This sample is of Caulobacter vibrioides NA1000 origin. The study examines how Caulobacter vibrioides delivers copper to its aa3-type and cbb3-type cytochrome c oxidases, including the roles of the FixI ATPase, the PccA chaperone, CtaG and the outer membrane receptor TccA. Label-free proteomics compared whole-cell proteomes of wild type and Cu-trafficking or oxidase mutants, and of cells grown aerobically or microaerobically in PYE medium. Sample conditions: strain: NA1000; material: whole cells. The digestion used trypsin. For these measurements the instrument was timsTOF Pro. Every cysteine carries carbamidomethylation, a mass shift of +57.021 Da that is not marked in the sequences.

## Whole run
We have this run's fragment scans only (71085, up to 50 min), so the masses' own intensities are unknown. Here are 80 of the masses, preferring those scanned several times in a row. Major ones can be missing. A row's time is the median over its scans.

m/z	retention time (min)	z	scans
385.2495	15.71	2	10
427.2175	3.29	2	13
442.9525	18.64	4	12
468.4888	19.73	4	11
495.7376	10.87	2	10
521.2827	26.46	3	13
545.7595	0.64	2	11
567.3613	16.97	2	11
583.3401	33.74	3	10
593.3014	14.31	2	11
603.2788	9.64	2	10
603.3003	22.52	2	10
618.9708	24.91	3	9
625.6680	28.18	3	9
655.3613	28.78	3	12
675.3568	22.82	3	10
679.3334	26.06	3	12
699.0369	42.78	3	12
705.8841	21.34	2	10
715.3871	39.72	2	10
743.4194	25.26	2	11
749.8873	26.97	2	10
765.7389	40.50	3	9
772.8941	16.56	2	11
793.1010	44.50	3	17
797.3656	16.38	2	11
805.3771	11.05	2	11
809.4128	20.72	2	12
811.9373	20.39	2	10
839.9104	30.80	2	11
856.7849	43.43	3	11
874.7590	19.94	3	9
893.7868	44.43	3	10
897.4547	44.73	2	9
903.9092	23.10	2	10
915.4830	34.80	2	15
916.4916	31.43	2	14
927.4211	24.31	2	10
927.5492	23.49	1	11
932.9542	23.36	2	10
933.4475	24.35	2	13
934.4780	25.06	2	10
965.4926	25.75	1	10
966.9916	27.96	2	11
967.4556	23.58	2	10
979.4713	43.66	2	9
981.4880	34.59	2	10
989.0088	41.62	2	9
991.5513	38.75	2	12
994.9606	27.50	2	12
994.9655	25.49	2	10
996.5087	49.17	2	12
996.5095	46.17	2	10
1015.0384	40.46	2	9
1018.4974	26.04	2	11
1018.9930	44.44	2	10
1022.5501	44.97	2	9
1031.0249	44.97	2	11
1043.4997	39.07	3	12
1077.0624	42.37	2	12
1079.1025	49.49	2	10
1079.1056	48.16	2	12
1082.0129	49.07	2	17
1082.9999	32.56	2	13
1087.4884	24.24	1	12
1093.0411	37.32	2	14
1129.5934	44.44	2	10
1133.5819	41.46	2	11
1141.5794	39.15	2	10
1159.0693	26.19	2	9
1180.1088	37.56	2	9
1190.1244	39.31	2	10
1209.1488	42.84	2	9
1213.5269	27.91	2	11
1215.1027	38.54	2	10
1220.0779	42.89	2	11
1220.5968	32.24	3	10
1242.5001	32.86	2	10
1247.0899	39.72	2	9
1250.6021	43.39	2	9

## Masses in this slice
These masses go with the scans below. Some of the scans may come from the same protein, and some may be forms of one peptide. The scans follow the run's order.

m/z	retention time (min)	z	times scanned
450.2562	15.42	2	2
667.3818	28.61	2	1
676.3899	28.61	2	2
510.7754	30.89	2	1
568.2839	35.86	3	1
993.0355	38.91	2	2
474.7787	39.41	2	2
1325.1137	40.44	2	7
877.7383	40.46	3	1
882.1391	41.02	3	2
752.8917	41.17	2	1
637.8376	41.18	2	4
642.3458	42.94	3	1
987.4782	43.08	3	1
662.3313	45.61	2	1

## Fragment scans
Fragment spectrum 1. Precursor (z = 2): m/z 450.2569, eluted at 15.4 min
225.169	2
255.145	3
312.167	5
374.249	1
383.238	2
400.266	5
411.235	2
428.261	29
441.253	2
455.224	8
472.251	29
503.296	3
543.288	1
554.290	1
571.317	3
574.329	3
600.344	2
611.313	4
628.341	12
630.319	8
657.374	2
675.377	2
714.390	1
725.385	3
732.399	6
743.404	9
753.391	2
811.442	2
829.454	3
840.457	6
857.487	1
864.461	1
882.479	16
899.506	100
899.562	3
Fragment ions: {"255.15": "y2-NH3", "312.17": "y3-NH3", "411.24": "y4-NH3", "428.26": "y4", "441.25": "prec-H2O²⁺", "455.22": "b4-NH3", "472.25": "b4", "543.29": "y5", "554.29": "b5-NH3", "571.32": "b5", "600.34": "a6", "611.31": "b6-NH3", "628.34": "b6", "630.32": "y6", "743.40": "y7", "899.51": "prec"}
Candidates:
#1 RLSDVGPR | almost certain, 99%
Source protein: TonB-dependent receptor (CCNA_02910, A0A0H3CBS1)

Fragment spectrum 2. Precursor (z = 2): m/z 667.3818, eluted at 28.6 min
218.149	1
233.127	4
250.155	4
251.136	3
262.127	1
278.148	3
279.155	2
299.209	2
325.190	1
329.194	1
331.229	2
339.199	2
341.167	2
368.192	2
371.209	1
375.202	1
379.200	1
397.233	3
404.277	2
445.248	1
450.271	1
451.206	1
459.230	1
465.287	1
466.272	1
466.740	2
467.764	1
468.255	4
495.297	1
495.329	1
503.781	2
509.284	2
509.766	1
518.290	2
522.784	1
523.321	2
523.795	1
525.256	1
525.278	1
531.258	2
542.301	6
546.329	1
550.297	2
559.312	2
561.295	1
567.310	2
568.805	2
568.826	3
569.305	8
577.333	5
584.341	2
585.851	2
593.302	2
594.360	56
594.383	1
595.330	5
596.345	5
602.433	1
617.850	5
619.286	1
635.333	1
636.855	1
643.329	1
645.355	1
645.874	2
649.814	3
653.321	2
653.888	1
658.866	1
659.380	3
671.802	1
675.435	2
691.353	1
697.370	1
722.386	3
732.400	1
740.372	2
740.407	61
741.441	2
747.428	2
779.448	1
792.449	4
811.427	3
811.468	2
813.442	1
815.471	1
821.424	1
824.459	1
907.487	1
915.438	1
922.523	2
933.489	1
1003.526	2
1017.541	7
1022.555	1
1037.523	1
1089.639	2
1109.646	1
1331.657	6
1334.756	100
Fragment ions: none made
Candidates: unknown

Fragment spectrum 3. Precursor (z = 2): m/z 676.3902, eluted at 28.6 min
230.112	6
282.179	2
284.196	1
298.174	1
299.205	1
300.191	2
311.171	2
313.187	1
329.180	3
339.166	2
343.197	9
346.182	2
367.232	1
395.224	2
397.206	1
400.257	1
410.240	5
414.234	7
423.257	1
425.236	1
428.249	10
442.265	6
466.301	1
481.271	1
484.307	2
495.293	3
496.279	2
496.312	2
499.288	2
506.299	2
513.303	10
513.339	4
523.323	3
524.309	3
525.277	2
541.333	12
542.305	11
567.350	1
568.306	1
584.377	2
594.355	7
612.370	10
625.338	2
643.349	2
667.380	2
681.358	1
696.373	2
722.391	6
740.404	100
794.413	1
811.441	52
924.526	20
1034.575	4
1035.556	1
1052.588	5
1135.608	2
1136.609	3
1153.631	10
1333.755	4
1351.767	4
Fragment ions: {"230.11": "internal-TQ", "282.18": "b3-H2O", "298.17": "internal-TPV", "300.19": "b3", "311.17": "internal-VTQ-H2O", "313.19": "internal-QLA", "329.18": "internal-VTQ", "343.20": "internal-TQL", "346.18": "y3", "400.26": "a4", "410.24": "b4-H2O", "414.23": "internal-TQLA", "428.25": "b4", "442.27": "internal-VTQL", "513.34": "a5", "523.32": "b5-H2O", "524.31": "b5-NH3", "525.28": "y5-NH3", "541.33": "b5", "542.31": "y5", "584.38": "a6", "594.36": "b6-H2O", "612.37": "b6", "625.34": "y6-H2O", "643.35": "y6", "667.38": "prec-H2O²⁺", "722.39": "y7-H2O", "740.40": "y7", "794.41": "y8-NH3", "811.44": "y8", "924.53": "y9", "1034.58": "y10-H2O", "1035.56": "y10-NH3", "1052.59": "y10", "1136.61": "y11-NH3", "1153.63": "y11", "1351.77": "prec"}
Candidates:
#1 VVTQLAPTPVGNR | almost certain, 99%
Source protein: TonB-dependent receptor (CCNA_02910, A0A0H3CBS1)

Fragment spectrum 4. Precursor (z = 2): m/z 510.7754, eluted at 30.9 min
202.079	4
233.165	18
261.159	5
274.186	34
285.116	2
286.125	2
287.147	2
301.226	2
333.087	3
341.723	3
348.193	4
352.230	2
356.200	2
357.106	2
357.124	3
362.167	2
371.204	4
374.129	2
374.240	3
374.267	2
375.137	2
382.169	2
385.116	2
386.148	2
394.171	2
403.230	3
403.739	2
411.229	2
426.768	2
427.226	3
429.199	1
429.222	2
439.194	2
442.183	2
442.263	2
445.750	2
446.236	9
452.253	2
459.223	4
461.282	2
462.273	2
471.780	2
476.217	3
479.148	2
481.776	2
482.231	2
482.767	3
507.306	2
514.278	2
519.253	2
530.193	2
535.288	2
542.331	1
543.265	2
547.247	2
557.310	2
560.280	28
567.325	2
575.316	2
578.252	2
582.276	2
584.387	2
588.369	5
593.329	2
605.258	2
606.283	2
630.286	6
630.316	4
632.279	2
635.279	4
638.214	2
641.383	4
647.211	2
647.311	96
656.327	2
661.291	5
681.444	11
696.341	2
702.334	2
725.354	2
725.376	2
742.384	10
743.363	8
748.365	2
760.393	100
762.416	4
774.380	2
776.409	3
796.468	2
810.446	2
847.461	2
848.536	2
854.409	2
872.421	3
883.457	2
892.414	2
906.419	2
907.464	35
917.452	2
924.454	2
Fragment ions: {"233.17": "a2", "261.16": "b2", "274.19": "y2", "348.19": "internal-FLS", "371.20": "y3-H2O", "374.13": "internal-SNGD", "374.24": "b3", "446.24": "y4", "461.28": "b4", "557.31": "b5-H2O", "560.28": "y5", "575.32": "b5", "630.29": "y6-NH3", "647.31": "y6", "742.38": "y7-H2O", "743.36": "y7-NH3", "760.39": "y7", "907.46": "y8"}
Candidates:
#1 LFLSNGDVR | almost certain, 99%
Source protein: TonB-dependent receptor (CCNA_02910, A0A0H3CBS1)

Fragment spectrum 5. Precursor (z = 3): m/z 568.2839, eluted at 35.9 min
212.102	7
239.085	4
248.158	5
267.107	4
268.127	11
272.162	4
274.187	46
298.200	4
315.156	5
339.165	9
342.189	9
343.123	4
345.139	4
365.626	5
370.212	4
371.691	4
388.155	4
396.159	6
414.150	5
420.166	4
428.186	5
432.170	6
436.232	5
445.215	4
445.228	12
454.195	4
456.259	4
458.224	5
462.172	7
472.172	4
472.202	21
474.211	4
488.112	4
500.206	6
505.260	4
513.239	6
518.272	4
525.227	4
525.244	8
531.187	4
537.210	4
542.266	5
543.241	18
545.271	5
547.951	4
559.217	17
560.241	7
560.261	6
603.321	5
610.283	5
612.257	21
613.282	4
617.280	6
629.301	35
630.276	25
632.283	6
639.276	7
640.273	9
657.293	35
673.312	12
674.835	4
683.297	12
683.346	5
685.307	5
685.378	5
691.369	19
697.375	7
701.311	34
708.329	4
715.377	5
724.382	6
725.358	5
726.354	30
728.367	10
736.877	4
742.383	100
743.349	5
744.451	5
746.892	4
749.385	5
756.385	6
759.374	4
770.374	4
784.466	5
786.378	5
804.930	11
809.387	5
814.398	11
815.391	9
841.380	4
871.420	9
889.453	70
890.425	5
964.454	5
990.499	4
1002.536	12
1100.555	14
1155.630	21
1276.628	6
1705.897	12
Fragment ions: {"272.16": "internal-SAL", "274.19": "y2", "315.16": "y6²⁺", "339.17": "b4-H2O", "345.14": "internal-ADSA", "371.69": "y7²⁺", "445.23": "y8²⁺", "472.20": "internal-PTSAD", "525.23": "b6-H2O", "525.24": "y5-NH3", "542.27": "y5", "543.24": "b6", "612.26": "b7-H2O", "629.30": "y6", "630.28": "b7", "673.31": "a8", "683.30": "b8-H2O", "701.31": "b8", "724.38": "y7-H2O", "725.36": "y7-NH3", "742.38": "y7", "759.37": "y15-NH3²⁺", "814.40": "b9", "889.45": "y8", "1002.54": "y9"}
Candidates:
#1 APTSADSALFLSNGD(-h2o)VR | highly likely, 85%
Source protein: TonB-dependent receptor (CCNA_02910, A0A0H3CBS1)

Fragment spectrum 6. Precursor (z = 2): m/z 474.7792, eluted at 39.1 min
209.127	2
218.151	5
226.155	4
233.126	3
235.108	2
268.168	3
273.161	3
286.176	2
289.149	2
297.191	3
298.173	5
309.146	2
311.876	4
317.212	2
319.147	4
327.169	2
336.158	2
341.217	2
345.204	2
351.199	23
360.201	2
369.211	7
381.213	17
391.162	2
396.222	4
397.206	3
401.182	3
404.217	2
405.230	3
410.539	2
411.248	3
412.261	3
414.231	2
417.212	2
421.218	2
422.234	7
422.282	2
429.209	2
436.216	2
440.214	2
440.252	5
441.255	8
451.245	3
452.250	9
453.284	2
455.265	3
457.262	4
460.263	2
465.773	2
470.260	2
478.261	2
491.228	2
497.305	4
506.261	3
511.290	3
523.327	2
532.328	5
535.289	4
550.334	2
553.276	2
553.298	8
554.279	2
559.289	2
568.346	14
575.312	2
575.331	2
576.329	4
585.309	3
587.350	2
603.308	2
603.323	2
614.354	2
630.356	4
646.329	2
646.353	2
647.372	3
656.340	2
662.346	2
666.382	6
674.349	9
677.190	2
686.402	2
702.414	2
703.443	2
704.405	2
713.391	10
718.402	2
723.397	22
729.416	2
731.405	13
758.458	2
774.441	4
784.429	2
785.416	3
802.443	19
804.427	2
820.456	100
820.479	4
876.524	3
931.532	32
Fragment ions: {"209.13": "b2-NH3", "218.15": "y2", "226.16": "b2", "235.11": "internal-AY", "286.18": "internal-LTA", "336.16": "internal-TAY", "369.21": "internal-PGLT", "381.21": "y3", "440.25": "internal-PGLTA", "452.25": "y4", "465.77": "prec-H2O²⁺", "497.31": "b5", "535.29": "y5-H2O", "550.33": "b6-H2O", "553.30": "y5", "568.35": "b6", "666.38": "y6", "713.39": "b7-H2O", "723.40": "y7", "731.41": "b7", "784.43": "b8-H2O", "785.42": "b8-NH3", "802.44": "b8", "820.46": "y8"}
Candidates:
#1 KPGLTAYAK | almost certain, 99%
Source protein: TonB-dependent receptor (CCNA_02910, A0A0H3CBS1)

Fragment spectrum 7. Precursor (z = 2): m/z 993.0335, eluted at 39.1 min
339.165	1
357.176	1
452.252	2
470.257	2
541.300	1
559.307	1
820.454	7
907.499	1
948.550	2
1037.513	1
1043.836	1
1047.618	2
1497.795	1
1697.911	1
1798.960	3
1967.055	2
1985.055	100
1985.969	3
Fragment ions: {"357.18": "b4-H2O", "452.25": "y4", "470.26": "b5-H2O", "541.30": "b6-H2O", "559.31": "b6", "820.45": "y8", "948.55": "y9", "1037.51": "b10", "1047.62": "y10", "1497.80": "y14", "1697.91": "y16", "1798.96": "y17", "1985.06": "prec"}
Candidates:
#1 SVTSLASYEVKPGLTAYAK | highly likely, 90%
Source protein: TonB-dependent receptor (CCNA_02910, A0A0H3CBS1)

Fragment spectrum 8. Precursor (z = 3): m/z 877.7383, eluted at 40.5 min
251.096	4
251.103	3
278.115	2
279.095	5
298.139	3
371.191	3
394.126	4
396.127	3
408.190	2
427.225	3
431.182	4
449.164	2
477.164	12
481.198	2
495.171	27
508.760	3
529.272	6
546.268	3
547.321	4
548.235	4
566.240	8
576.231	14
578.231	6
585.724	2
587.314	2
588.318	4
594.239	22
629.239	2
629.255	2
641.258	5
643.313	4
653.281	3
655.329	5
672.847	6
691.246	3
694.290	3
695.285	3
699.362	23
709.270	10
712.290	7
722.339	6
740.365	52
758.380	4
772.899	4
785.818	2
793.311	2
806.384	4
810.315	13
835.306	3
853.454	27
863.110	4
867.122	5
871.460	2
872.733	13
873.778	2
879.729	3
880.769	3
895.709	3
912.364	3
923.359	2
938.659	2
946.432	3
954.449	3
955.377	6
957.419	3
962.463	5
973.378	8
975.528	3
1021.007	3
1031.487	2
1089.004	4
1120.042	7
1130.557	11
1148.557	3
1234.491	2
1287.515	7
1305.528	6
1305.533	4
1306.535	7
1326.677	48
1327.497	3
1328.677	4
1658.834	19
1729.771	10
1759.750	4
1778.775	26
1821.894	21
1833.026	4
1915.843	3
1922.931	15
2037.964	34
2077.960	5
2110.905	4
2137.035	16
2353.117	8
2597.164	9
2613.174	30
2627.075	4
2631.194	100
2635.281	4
Fragment ions: none made
Candidates: none found

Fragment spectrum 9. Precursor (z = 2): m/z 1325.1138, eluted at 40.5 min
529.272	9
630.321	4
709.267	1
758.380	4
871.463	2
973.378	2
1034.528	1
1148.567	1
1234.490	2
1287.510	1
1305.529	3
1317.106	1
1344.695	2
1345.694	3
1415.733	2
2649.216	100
Fragment ions: {"529.27": "y4", "630.32": "y5", "709.27": "b6", "758.38": "y6", "871.46": "y7", "973.38": "b8", "1034.53": "y8", "1148.57": "y9", "1234.49": "b10", "1287.51": "b11-H2O", "1305.53": "b11", "1344.70": "y11", "1345.69": "y11 iso1", "1415.73": "y12", "2649.22": "prec"}
Candidates:
#1 YDDTVDTYNFAPVNYIQTPQER | highly likely, 90%
Source protein: TonB-dependent receptor (CCNA_02910, A0A0H3CBS1)

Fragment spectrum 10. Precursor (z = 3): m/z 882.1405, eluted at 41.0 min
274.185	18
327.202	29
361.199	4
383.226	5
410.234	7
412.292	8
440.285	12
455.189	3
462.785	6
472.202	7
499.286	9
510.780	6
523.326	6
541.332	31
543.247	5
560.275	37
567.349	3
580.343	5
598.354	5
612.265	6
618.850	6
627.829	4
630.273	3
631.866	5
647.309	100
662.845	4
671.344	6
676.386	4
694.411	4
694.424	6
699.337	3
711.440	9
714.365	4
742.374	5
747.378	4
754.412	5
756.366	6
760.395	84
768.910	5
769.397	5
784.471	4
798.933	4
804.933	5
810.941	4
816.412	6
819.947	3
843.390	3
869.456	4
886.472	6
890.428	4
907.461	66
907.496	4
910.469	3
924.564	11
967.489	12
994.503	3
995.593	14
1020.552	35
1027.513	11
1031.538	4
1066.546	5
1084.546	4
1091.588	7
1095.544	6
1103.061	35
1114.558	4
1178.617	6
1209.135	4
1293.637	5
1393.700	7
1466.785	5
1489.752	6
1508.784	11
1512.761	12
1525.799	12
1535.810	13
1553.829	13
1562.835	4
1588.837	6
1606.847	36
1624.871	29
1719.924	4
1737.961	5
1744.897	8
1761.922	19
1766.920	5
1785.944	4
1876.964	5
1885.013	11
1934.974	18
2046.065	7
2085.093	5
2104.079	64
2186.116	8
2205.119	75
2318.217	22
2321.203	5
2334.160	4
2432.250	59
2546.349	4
Relative to scan 4, the neutral mass is about 1623.86 Da heavier. Recurring here: that scan's y2, y5, y6, y7 and y8. Shifted by that mass: that scan's b2 to 1885.01 (b19 here).
Fragment ions: {"274.19": "y2", "327.20": "b3", "412.29": "a4", "440.29": "b4", "462.79": "b9²⁺", "472.20": "internal-PTSAD", "510.78": "y9²⁺", "523.33": "b5-H2O", "541.33": "b5", "543.25": "y5-NH3", "560.28": "y5", "580.34": "b6-H2O", "598.35": "b6", "630.27": "y6-NH3", "631.87": "b13-H2O²⁺", "647.31": "y6", "676.39": "b14²⁺", "694.41": "b7-NH3", "711.44": "b7", "742.37": "y7-H2O", "760.40": "y7", "768.91": "b16-NH3²⁺", "816.41": "y16-H2O²⁺", "890.43": "y8-NH3", "907.46": "y8", "924.56": "b9", "967.49": "y19²⁺", "995.59": "b10", "1020.55": "y9", "1091.59": "y10", "1103.06": "y22²⁺", "1178.62": "y11", "1293.64": "y12", "1466.79": "b15", "1535.81": "b16-H2O", "1553.83": "b16", "1606.85": "b17-H2O", "1624.87": "b17", "1719.92": "b18-H2O", "1737.96": "b18", "1876.96": "y18", "1885.01": "b19", "2104.08": "y21", "2205.12": "y22", "2318.22": "y23", "2432.25": "y24"}
Candidates:
#1 VINLTGLGRAPTSADSALFLSNGDVR | almost certain, 99%
Source protein: TonB-dependent receptor (CCNA_02910, A0A0H3CBS1)

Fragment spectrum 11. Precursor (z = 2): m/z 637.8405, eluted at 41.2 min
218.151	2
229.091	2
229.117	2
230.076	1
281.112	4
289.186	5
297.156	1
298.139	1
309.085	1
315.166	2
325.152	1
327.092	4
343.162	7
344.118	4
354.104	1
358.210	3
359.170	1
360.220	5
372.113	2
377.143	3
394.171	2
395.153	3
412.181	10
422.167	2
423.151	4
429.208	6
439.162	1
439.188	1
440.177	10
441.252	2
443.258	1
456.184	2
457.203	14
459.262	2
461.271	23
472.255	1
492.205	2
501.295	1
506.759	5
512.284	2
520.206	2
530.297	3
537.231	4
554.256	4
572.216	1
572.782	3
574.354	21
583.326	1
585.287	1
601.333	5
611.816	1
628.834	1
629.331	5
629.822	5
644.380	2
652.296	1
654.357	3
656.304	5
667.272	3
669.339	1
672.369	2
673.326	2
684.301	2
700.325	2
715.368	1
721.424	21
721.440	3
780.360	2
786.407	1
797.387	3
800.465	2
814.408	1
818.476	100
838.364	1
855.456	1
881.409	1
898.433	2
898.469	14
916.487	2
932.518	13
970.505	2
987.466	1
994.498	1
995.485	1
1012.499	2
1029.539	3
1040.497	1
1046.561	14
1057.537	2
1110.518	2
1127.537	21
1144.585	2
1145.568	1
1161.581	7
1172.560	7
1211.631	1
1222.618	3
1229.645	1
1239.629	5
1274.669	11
Fragment ions: {"218.15": "y2", "229.09": "internal-NN", "229.12": "b2", "230.08": "internal-DN", "289.19": "y3", "315.17": "a3", "325.15": "b3-H2O", "343.16": "b3", "344.12": "internal-DNN", "358.21": "internal-PFL", "359.17": "internal-NPF", "360.22": "y4", "429.21": "a4", "439.19": "b4-H2O", "440.18": "b4-NH3", "443.26": "y5-H2O", "457.20": "b4", "459.26": "internal-PFLT", "461.27": "y5", "472.26": "internal-NPFL", "530.30": "internal-PFLTA", "537.23": "b5-NH3", "554.26": "b5", "572.78": "y11-NH3²⁺", "574.35": "y6", "601.33": "internal-PFLTAA", "628.83": "prec-H2O²⁺", "629.33": "prec-NH3²⁺", "684.30": "b6-NH3", "721.42": "y7", "786.41": "a7", "797.39": "b7-NH3", "800.47": "y8-H2O", "814.41": "b7", "818.48": "y8", "898.43": "b8-NH3", "932.52": "y9", "1029.54": "y10-NH3", "1040.50": "b10-NH3", "1046.56": "y10", "1057.54": "b10", "1161.58": "y11", "1274.67": "prec"}
Candidates:
#1 LDNNPFLTAAAK | almost certain, 99%
Source protein: TonB-dependent receptor (CCNA_02910, A0A0H3CBS1)

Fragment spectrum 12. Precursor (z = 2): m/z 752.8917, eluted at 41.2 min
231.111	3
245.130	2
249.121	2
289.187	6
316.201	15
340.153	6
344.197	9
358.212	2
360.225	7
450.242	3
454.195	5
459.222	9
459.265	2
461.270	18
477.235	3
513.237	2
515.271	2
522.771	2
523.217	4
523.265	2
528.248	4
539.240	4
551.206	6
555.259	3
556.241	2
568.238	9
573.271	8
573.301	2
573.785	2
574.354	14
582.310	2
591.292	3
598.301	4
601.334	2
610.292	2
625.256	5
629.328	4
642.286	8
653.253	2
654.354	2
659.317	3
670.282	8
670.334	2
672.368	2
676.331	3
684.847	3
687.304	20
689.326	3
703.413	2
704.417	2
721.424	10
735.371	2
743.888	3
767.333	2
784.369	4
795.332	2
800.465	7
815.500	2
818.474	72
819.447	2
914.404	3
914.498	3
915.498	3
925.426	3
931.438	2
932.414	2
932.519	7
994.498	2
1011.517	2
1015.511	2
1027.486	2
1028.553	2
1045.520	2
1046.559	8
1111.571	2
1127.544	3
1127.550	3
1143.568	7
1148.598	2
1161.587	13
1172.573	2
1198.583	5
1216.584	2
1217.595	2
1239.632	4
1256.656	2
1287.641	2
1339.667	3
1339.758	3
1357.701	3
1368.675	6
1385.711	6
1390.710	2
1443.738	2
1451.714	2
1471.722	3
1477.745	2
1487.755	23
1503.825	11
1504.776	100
Fragment ions: {"231.11": "b2", "245.13": "internal-PF", "289.19": "y3", "316.20": "a3", "344.20": "b3", "358.21": "internal-PFL", "360.23": "y4", "459.22": "b4", "461.27": "y5", "515.27": "y10-NH3²⁺", "555.26": "b5-H2O", "556.24": "b5-NH3", "573.27": "b5", "574.35": "y6", "601.33": "internal-PFLTAA", "629.33": "y12-NH3²⁺", "659.32": "a6", "670.28": "b6-NH3", "687.30": "b6", "703.41": "y7-H2O", "721.42": "y7", "743.89": "prec-H2O²⁺", "767.33": "b7-NH3", "784.37": "b7", "800.47": "y8-H2O", "818.47": "y8", "914.40": "b8-NH3", "914.50": "y9-H2O", "915.50": "y9-NH3", "931.44": "b8", "932.52": "y9", "1027.49": "b9-NH3", "1028.55": "y10-H2O", "1046.56": "y10", "1127.55": "b10-H2O", "1143.57": "y11-H2O", "1161.59": "y11", "1198.58": "b11-H2O", "1216.58": "b11", "1217.60": "b11 iso1", "1256.66": "y12-H2O", "1287.64": "b12", "1357.70": "y13", "1504.78": "prec"}
Candidates:
#1 FT(-h2o)LDNNPFLTAAAK | about even, 40%
#2 FTLD(-h2o)NNPFLTAAAK | less likely, 25%
Localization is not certain.
Source protein: TonB-dependent receptor (CCNA_02910, A0A0H3CBS1), if the peptide is right

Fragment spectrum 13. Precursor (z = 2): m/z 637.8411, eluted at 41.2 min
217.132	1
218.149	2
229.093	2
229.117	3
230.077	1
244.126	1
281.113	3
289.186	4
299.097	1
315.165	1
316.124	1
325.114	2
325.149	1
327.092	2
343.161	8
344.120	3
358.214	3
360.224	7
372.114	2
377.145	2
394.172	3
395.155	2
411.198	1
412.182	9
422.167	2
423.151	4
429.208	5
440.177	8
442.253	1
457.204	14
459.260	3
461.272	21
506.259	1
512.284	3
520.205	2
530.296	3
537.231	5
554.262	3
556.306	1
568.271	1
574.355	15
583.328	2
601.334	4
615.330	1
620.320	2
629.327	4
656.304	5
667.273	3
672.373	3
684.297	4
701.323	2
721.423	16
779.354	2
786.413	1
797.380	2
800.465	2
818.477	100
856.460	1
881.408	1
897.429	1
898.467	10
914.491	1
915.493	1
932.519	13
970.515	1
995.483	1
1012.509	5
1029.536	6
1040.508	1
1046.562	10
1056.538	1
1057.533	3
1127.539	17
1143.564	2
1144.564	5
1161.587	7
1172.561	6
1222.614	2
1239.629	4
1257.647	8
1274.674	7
The same precursor as scan 11 and at about the same time. The peaks in common include that scan's y4, y5, y6, y7, y8, y9, y10 and y11.
Fragment ions: {"218.15": "y2", "229.09": "internal-NN", "229.12": "b2", "230.08": "internal-DN", "289.19": "y3", "315.17": "a3", "325.15": "b3-H2O", "343.16": "b3", "344.12": "internal-DNN", "358.21": "internal-PFL", "360.22": "y4", "429.21": "a4", "440.18": "b4-NH3", "457.20": "b4", "459.26": "internal-PFLT", "461.27": "y5", "530.30": "internal-PFLTA", "537.23": "b5-NH3", "554.26": "b5", "574.36": "y6", "601.33": "internal-PFLTAA", "629.33": "prec-NH3²⁺", "684.30": "b6-NH3", "701.32": "b6", "721.42": "y7", "797.38": "b7-NH3", "800.47": "y8-H2O", "818.48": "y8", "915.49": "y9-NH3", "932.52": "y9", "1029.54": "y10-NH3", "1040.51": "b10-NH3", "1046.56": "y10", "1057.53": "b10", "1144.56": "y11-NH3", "1161.59": "y11", "1274.67": "prec"}
Candidates:
#1 LDNNPFLTAAAK | almost certain, 99%
Source protein: TonB-dependent receptor (CCNA_02910, A0A0H3CBS1)

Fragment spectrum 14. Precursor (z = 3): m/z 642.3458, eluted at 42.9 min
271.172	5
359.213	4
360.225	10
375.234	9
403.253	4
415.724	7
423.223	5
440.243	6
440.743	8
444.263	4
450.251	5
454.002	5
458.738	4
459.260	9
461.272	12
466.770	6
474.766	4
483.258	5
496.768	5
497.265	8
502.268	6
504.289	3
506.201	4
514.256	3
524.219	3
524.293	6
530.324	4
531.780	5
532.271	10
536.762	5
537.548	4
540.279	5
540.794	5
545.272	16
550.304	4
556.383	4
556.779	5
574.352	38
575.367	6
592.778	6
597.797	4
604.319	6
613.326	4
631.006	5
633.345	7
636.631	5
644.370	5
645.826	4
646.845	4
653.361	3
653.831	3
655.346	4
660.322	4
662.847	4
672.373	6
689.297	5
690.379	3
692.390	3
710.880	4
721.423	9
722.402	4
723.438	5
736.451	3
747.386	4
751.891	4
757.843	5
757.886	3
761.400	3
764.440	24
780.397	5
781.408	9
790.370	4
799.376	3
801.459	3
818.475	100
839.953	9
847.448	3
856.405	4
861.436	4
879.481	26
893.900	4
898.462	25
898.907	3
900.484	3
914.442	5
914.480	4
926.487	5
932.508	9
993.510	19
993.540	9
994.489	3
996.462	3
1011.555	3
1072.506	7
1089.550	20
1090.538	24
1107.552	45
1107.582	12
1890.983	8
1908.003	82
Against scan 13, the neutral mass is about 650.35 Da heavier. Recurring here: that scan's y4, y5, y6, y7, y8 and y9. Moved by the same mass: that scan's b2 to 879.48 (b7 here), b3 to 993.51 (b8 here), b4 to 1107.55 (b9 here).
Fragment ions: {"360.23": "y4", "403.25": "b3", "440.24": "b7²⁺", "459.26": "internal-PFLT", "461.27": "y5", "466.77": "y9²⁺", "497.27": "b8²⁺", "545.27": "b9-H2O²⁺", "550.30": "b4", "574.35": "y6", "633.35": "b5-H2O", "721.42": "y7", "736.45": "a6", "764.44": "b6", "801.46": "y8-NH3", "818.48": "y8", "839.95": "y15²⁺", "879.48": "b7", "932.51": "y9", "993.51": "b8", "1089.55": "b9-H2O", "1090.54": "b9-NH3", "1107.55": "b9"}
Candidates:
#1 VFRFTLDNNPFLTAAAK | almost certain, 99%
Source protein: TonB-dependent receptor (CCNA_02910, A0A0H3CBS1)

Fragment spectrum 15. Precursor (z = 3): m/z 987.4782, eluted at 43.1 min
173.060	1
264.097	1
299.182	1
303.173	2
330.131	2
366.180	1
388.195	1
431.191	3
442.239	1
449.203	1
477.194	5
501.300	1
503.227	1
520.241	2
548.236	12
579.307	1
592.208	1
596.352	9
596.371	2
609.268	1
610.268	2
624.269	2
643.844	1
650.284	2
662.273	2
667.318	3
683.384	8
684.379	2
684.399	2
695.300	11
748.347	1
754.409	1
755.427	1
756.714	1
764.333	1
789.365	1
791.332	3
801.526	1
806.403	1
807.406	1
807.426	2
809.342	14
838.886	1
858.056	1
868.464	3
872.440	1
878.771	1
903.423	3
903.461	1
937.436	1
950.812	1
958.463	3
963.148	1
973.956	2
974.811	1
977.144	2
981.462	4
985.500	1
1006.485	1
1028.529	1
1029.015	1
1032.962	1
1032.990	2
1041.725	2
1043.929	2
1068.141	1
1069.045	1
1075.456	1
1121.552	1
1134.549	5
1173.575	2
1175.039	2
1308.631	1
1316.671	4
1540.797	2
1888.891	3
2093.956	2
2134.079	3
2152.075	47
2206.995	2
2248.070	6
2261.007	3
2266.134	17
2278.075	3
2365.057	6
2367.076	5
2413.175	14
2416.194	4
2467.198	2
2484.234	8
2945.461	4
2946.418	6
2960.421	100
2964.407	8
Fragment ions: {"303.17": "y3", "330.13": "b3", "366.18": "internal-FAF", "449.20": "a4", "477.19": "b4", "520.24": "a5", "548.24": "b5", "596.35": "y6", "683.38": "y7", "695.30": "b6", "754.41": "y8", "791.33": "b7-H2O", "806.40": "y17²⁺", "809.34": "b7", "868.46": "y9", "981.46": "prec-H2O³⁺", "1540.80": "y16", "1888.89": "b18", "2134.08": "y22-H2O", "2152.08": "y22", "2207.00": "b21", "2248.07": "y23-H2O", "2261.01": "b22-NH3", "2266.13": "y23", "2278.08": "b22", "2365.06": "b23", "2413.18": "y24", "2467.20": "y25-NH3", "2484.23": "y25", "2960.42": "prec"}
Candidates:
#1 AEEFAFNPSQDLATGNLT(-h2o)GFNASPPVAGR | less likely, 35%
#2 AEEFAFNPSQDLAT(-h2o)GNLTGFNASPPVAGR | less likely, 35%
#3 AEEFAFNPS(-h2o)QDLATGNLTGFNASPPVAGR | less likely, 10%
Localization is not certain.
Source protein: TonB-dependent receptor (CCNA_02910, A0A0H3CBS1), if the peptide is right

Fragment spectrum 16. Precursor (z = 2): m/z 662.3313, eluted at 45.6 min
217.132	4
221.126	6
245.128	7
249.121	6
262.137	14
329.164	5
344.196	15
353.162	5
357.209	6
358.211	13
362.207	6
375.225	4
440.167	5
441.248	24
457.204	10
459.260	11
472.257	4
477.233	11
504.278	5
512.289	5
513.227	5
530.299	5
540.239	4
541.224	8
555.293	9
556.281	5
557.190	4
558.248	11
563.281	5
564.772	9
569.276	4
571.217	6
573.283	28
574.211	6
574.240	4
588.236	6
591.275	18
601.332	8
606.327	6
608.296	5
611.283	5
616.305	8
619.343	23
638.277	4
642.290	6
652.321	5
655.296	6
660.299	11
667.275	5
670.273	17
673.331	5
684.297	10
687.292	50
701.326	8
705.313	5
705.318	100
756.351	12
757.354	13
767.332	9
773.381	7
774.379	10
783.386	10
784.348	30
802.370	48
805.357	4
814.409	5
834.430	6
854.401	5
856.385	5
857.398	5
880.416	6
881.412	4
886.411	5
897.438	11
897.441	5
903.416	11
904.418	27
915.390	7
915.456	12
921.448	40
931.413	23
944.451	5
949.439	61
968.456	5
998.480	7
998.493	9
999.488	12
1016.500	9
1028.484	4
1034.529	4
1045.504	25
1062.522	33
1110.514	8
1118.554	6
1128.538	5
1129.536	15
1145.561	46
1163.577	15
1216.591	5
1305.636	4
Fragment ions: {"217.13": "internal-PF-CO", "221.13": "a2", "245.13": "internal-PF", "249.12": "b2", "262.14": "y3", "344.20": "b3-H2O", "357.21": "y4-H2O", "358.21": "internal-PFL", "362.21": "b3", "375.23": "y4", "457.20": "internal-LDNN", "459.26": "internal-PFLT", "472.26": "internal-NPFL", "477.23": "b4", "504.28": "y5-H2O", "530.30": "internal-PFLTA", "563.28": "a5", "591.28": "b5", "601.33": "y6-H2O", "619.34": "y6", "705.32": "b6", "774.38": "a7", "802.37": "b7", "921.45": "a8", "944.45": "y9-H2O", "949.44": "b8", "1034.53": "a9", "1045.50": "b9-NH3", "1062.52": "b9", "1145.56": "b10-H2O", "1163.58": "b10", "1216.59": "b11-H2O"}
Candidates:
#1 FTLDNNPFLTAA | almost certain, 99%
Source protein: TonB-dependent receptor (CCNA_02910, A0A0H3CBS1)

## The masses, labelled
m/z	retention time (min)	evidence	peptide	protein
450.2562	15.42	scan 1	RLSDVGPR	TonB-dependent receptor (A0A0H3CBS1)
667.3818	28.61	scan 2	unknown	-
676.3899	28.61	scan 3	VVTQLAPTPVGNR	TonB-dependent receptor (A0A0H3CBS1)
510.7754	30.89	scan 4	LFLSNGDVR	TonB-dependent receptor (A0A0H3CBS1)
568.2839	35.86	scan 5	APTSADSALFLSNGD(-h2o)VR	TonB-dependent receptor (A0A0H3CBS1)
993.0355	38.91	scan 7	SVTSLASYEVKPGLTAYAK	TonB-dependent receptor (A0A0H3CBS1)
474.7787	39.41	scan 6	KPGLTAYAK	TonB-dependent receptor (A0A0H3CBS1)
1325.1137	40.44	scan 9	YDDTVDTYNFAPVNYIQTPQER	TonB-dependent receptor (A0A0H3CBS1)
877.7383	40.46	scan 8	unknown	-
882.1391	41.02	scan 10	VINLTGLGRAPTSADSALFLSNGDVR	TonB-dependent receptor (A0A0H3CBS1)
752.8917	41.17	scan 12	FT(-h2o)LDNNPFLTAAAK (only a guess)	TonB-dependent receptor (A0A0H3CBS1), if the peptide is right
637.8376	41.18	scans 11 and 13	LDNNPFLTAAAK	TonB-dependent receptor (A0A0H3CBS1)
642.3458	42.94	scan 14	VFRFTLDNNPFLTAAAK	TonB-dependent receptor (A0A0H3CBS1)
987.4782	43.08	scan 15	AEEFAFNPSQDLATGNLT(-h2o)GFNASPPVAGR (only a guess)	TonB-dependent receptor (A0A0H3CBS1), if the peptide is right
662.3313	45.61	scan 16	FTLDNNPFLTAA	TonB-dependent receptor (A0A0H3CBS1)

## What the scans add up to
- Scans 1, 3, 4, 5, 6, 7, 9, 10, 11, 13, 14 and 16: 11 peptides of TonB-dependent receptor (CCNA_02910, A0A0H3CBS1). These scans cover residues 264-289, 291-312, 314-332, 340-369 and 415-422 of its 979 residues. Scans 12 and 15 may belong here too.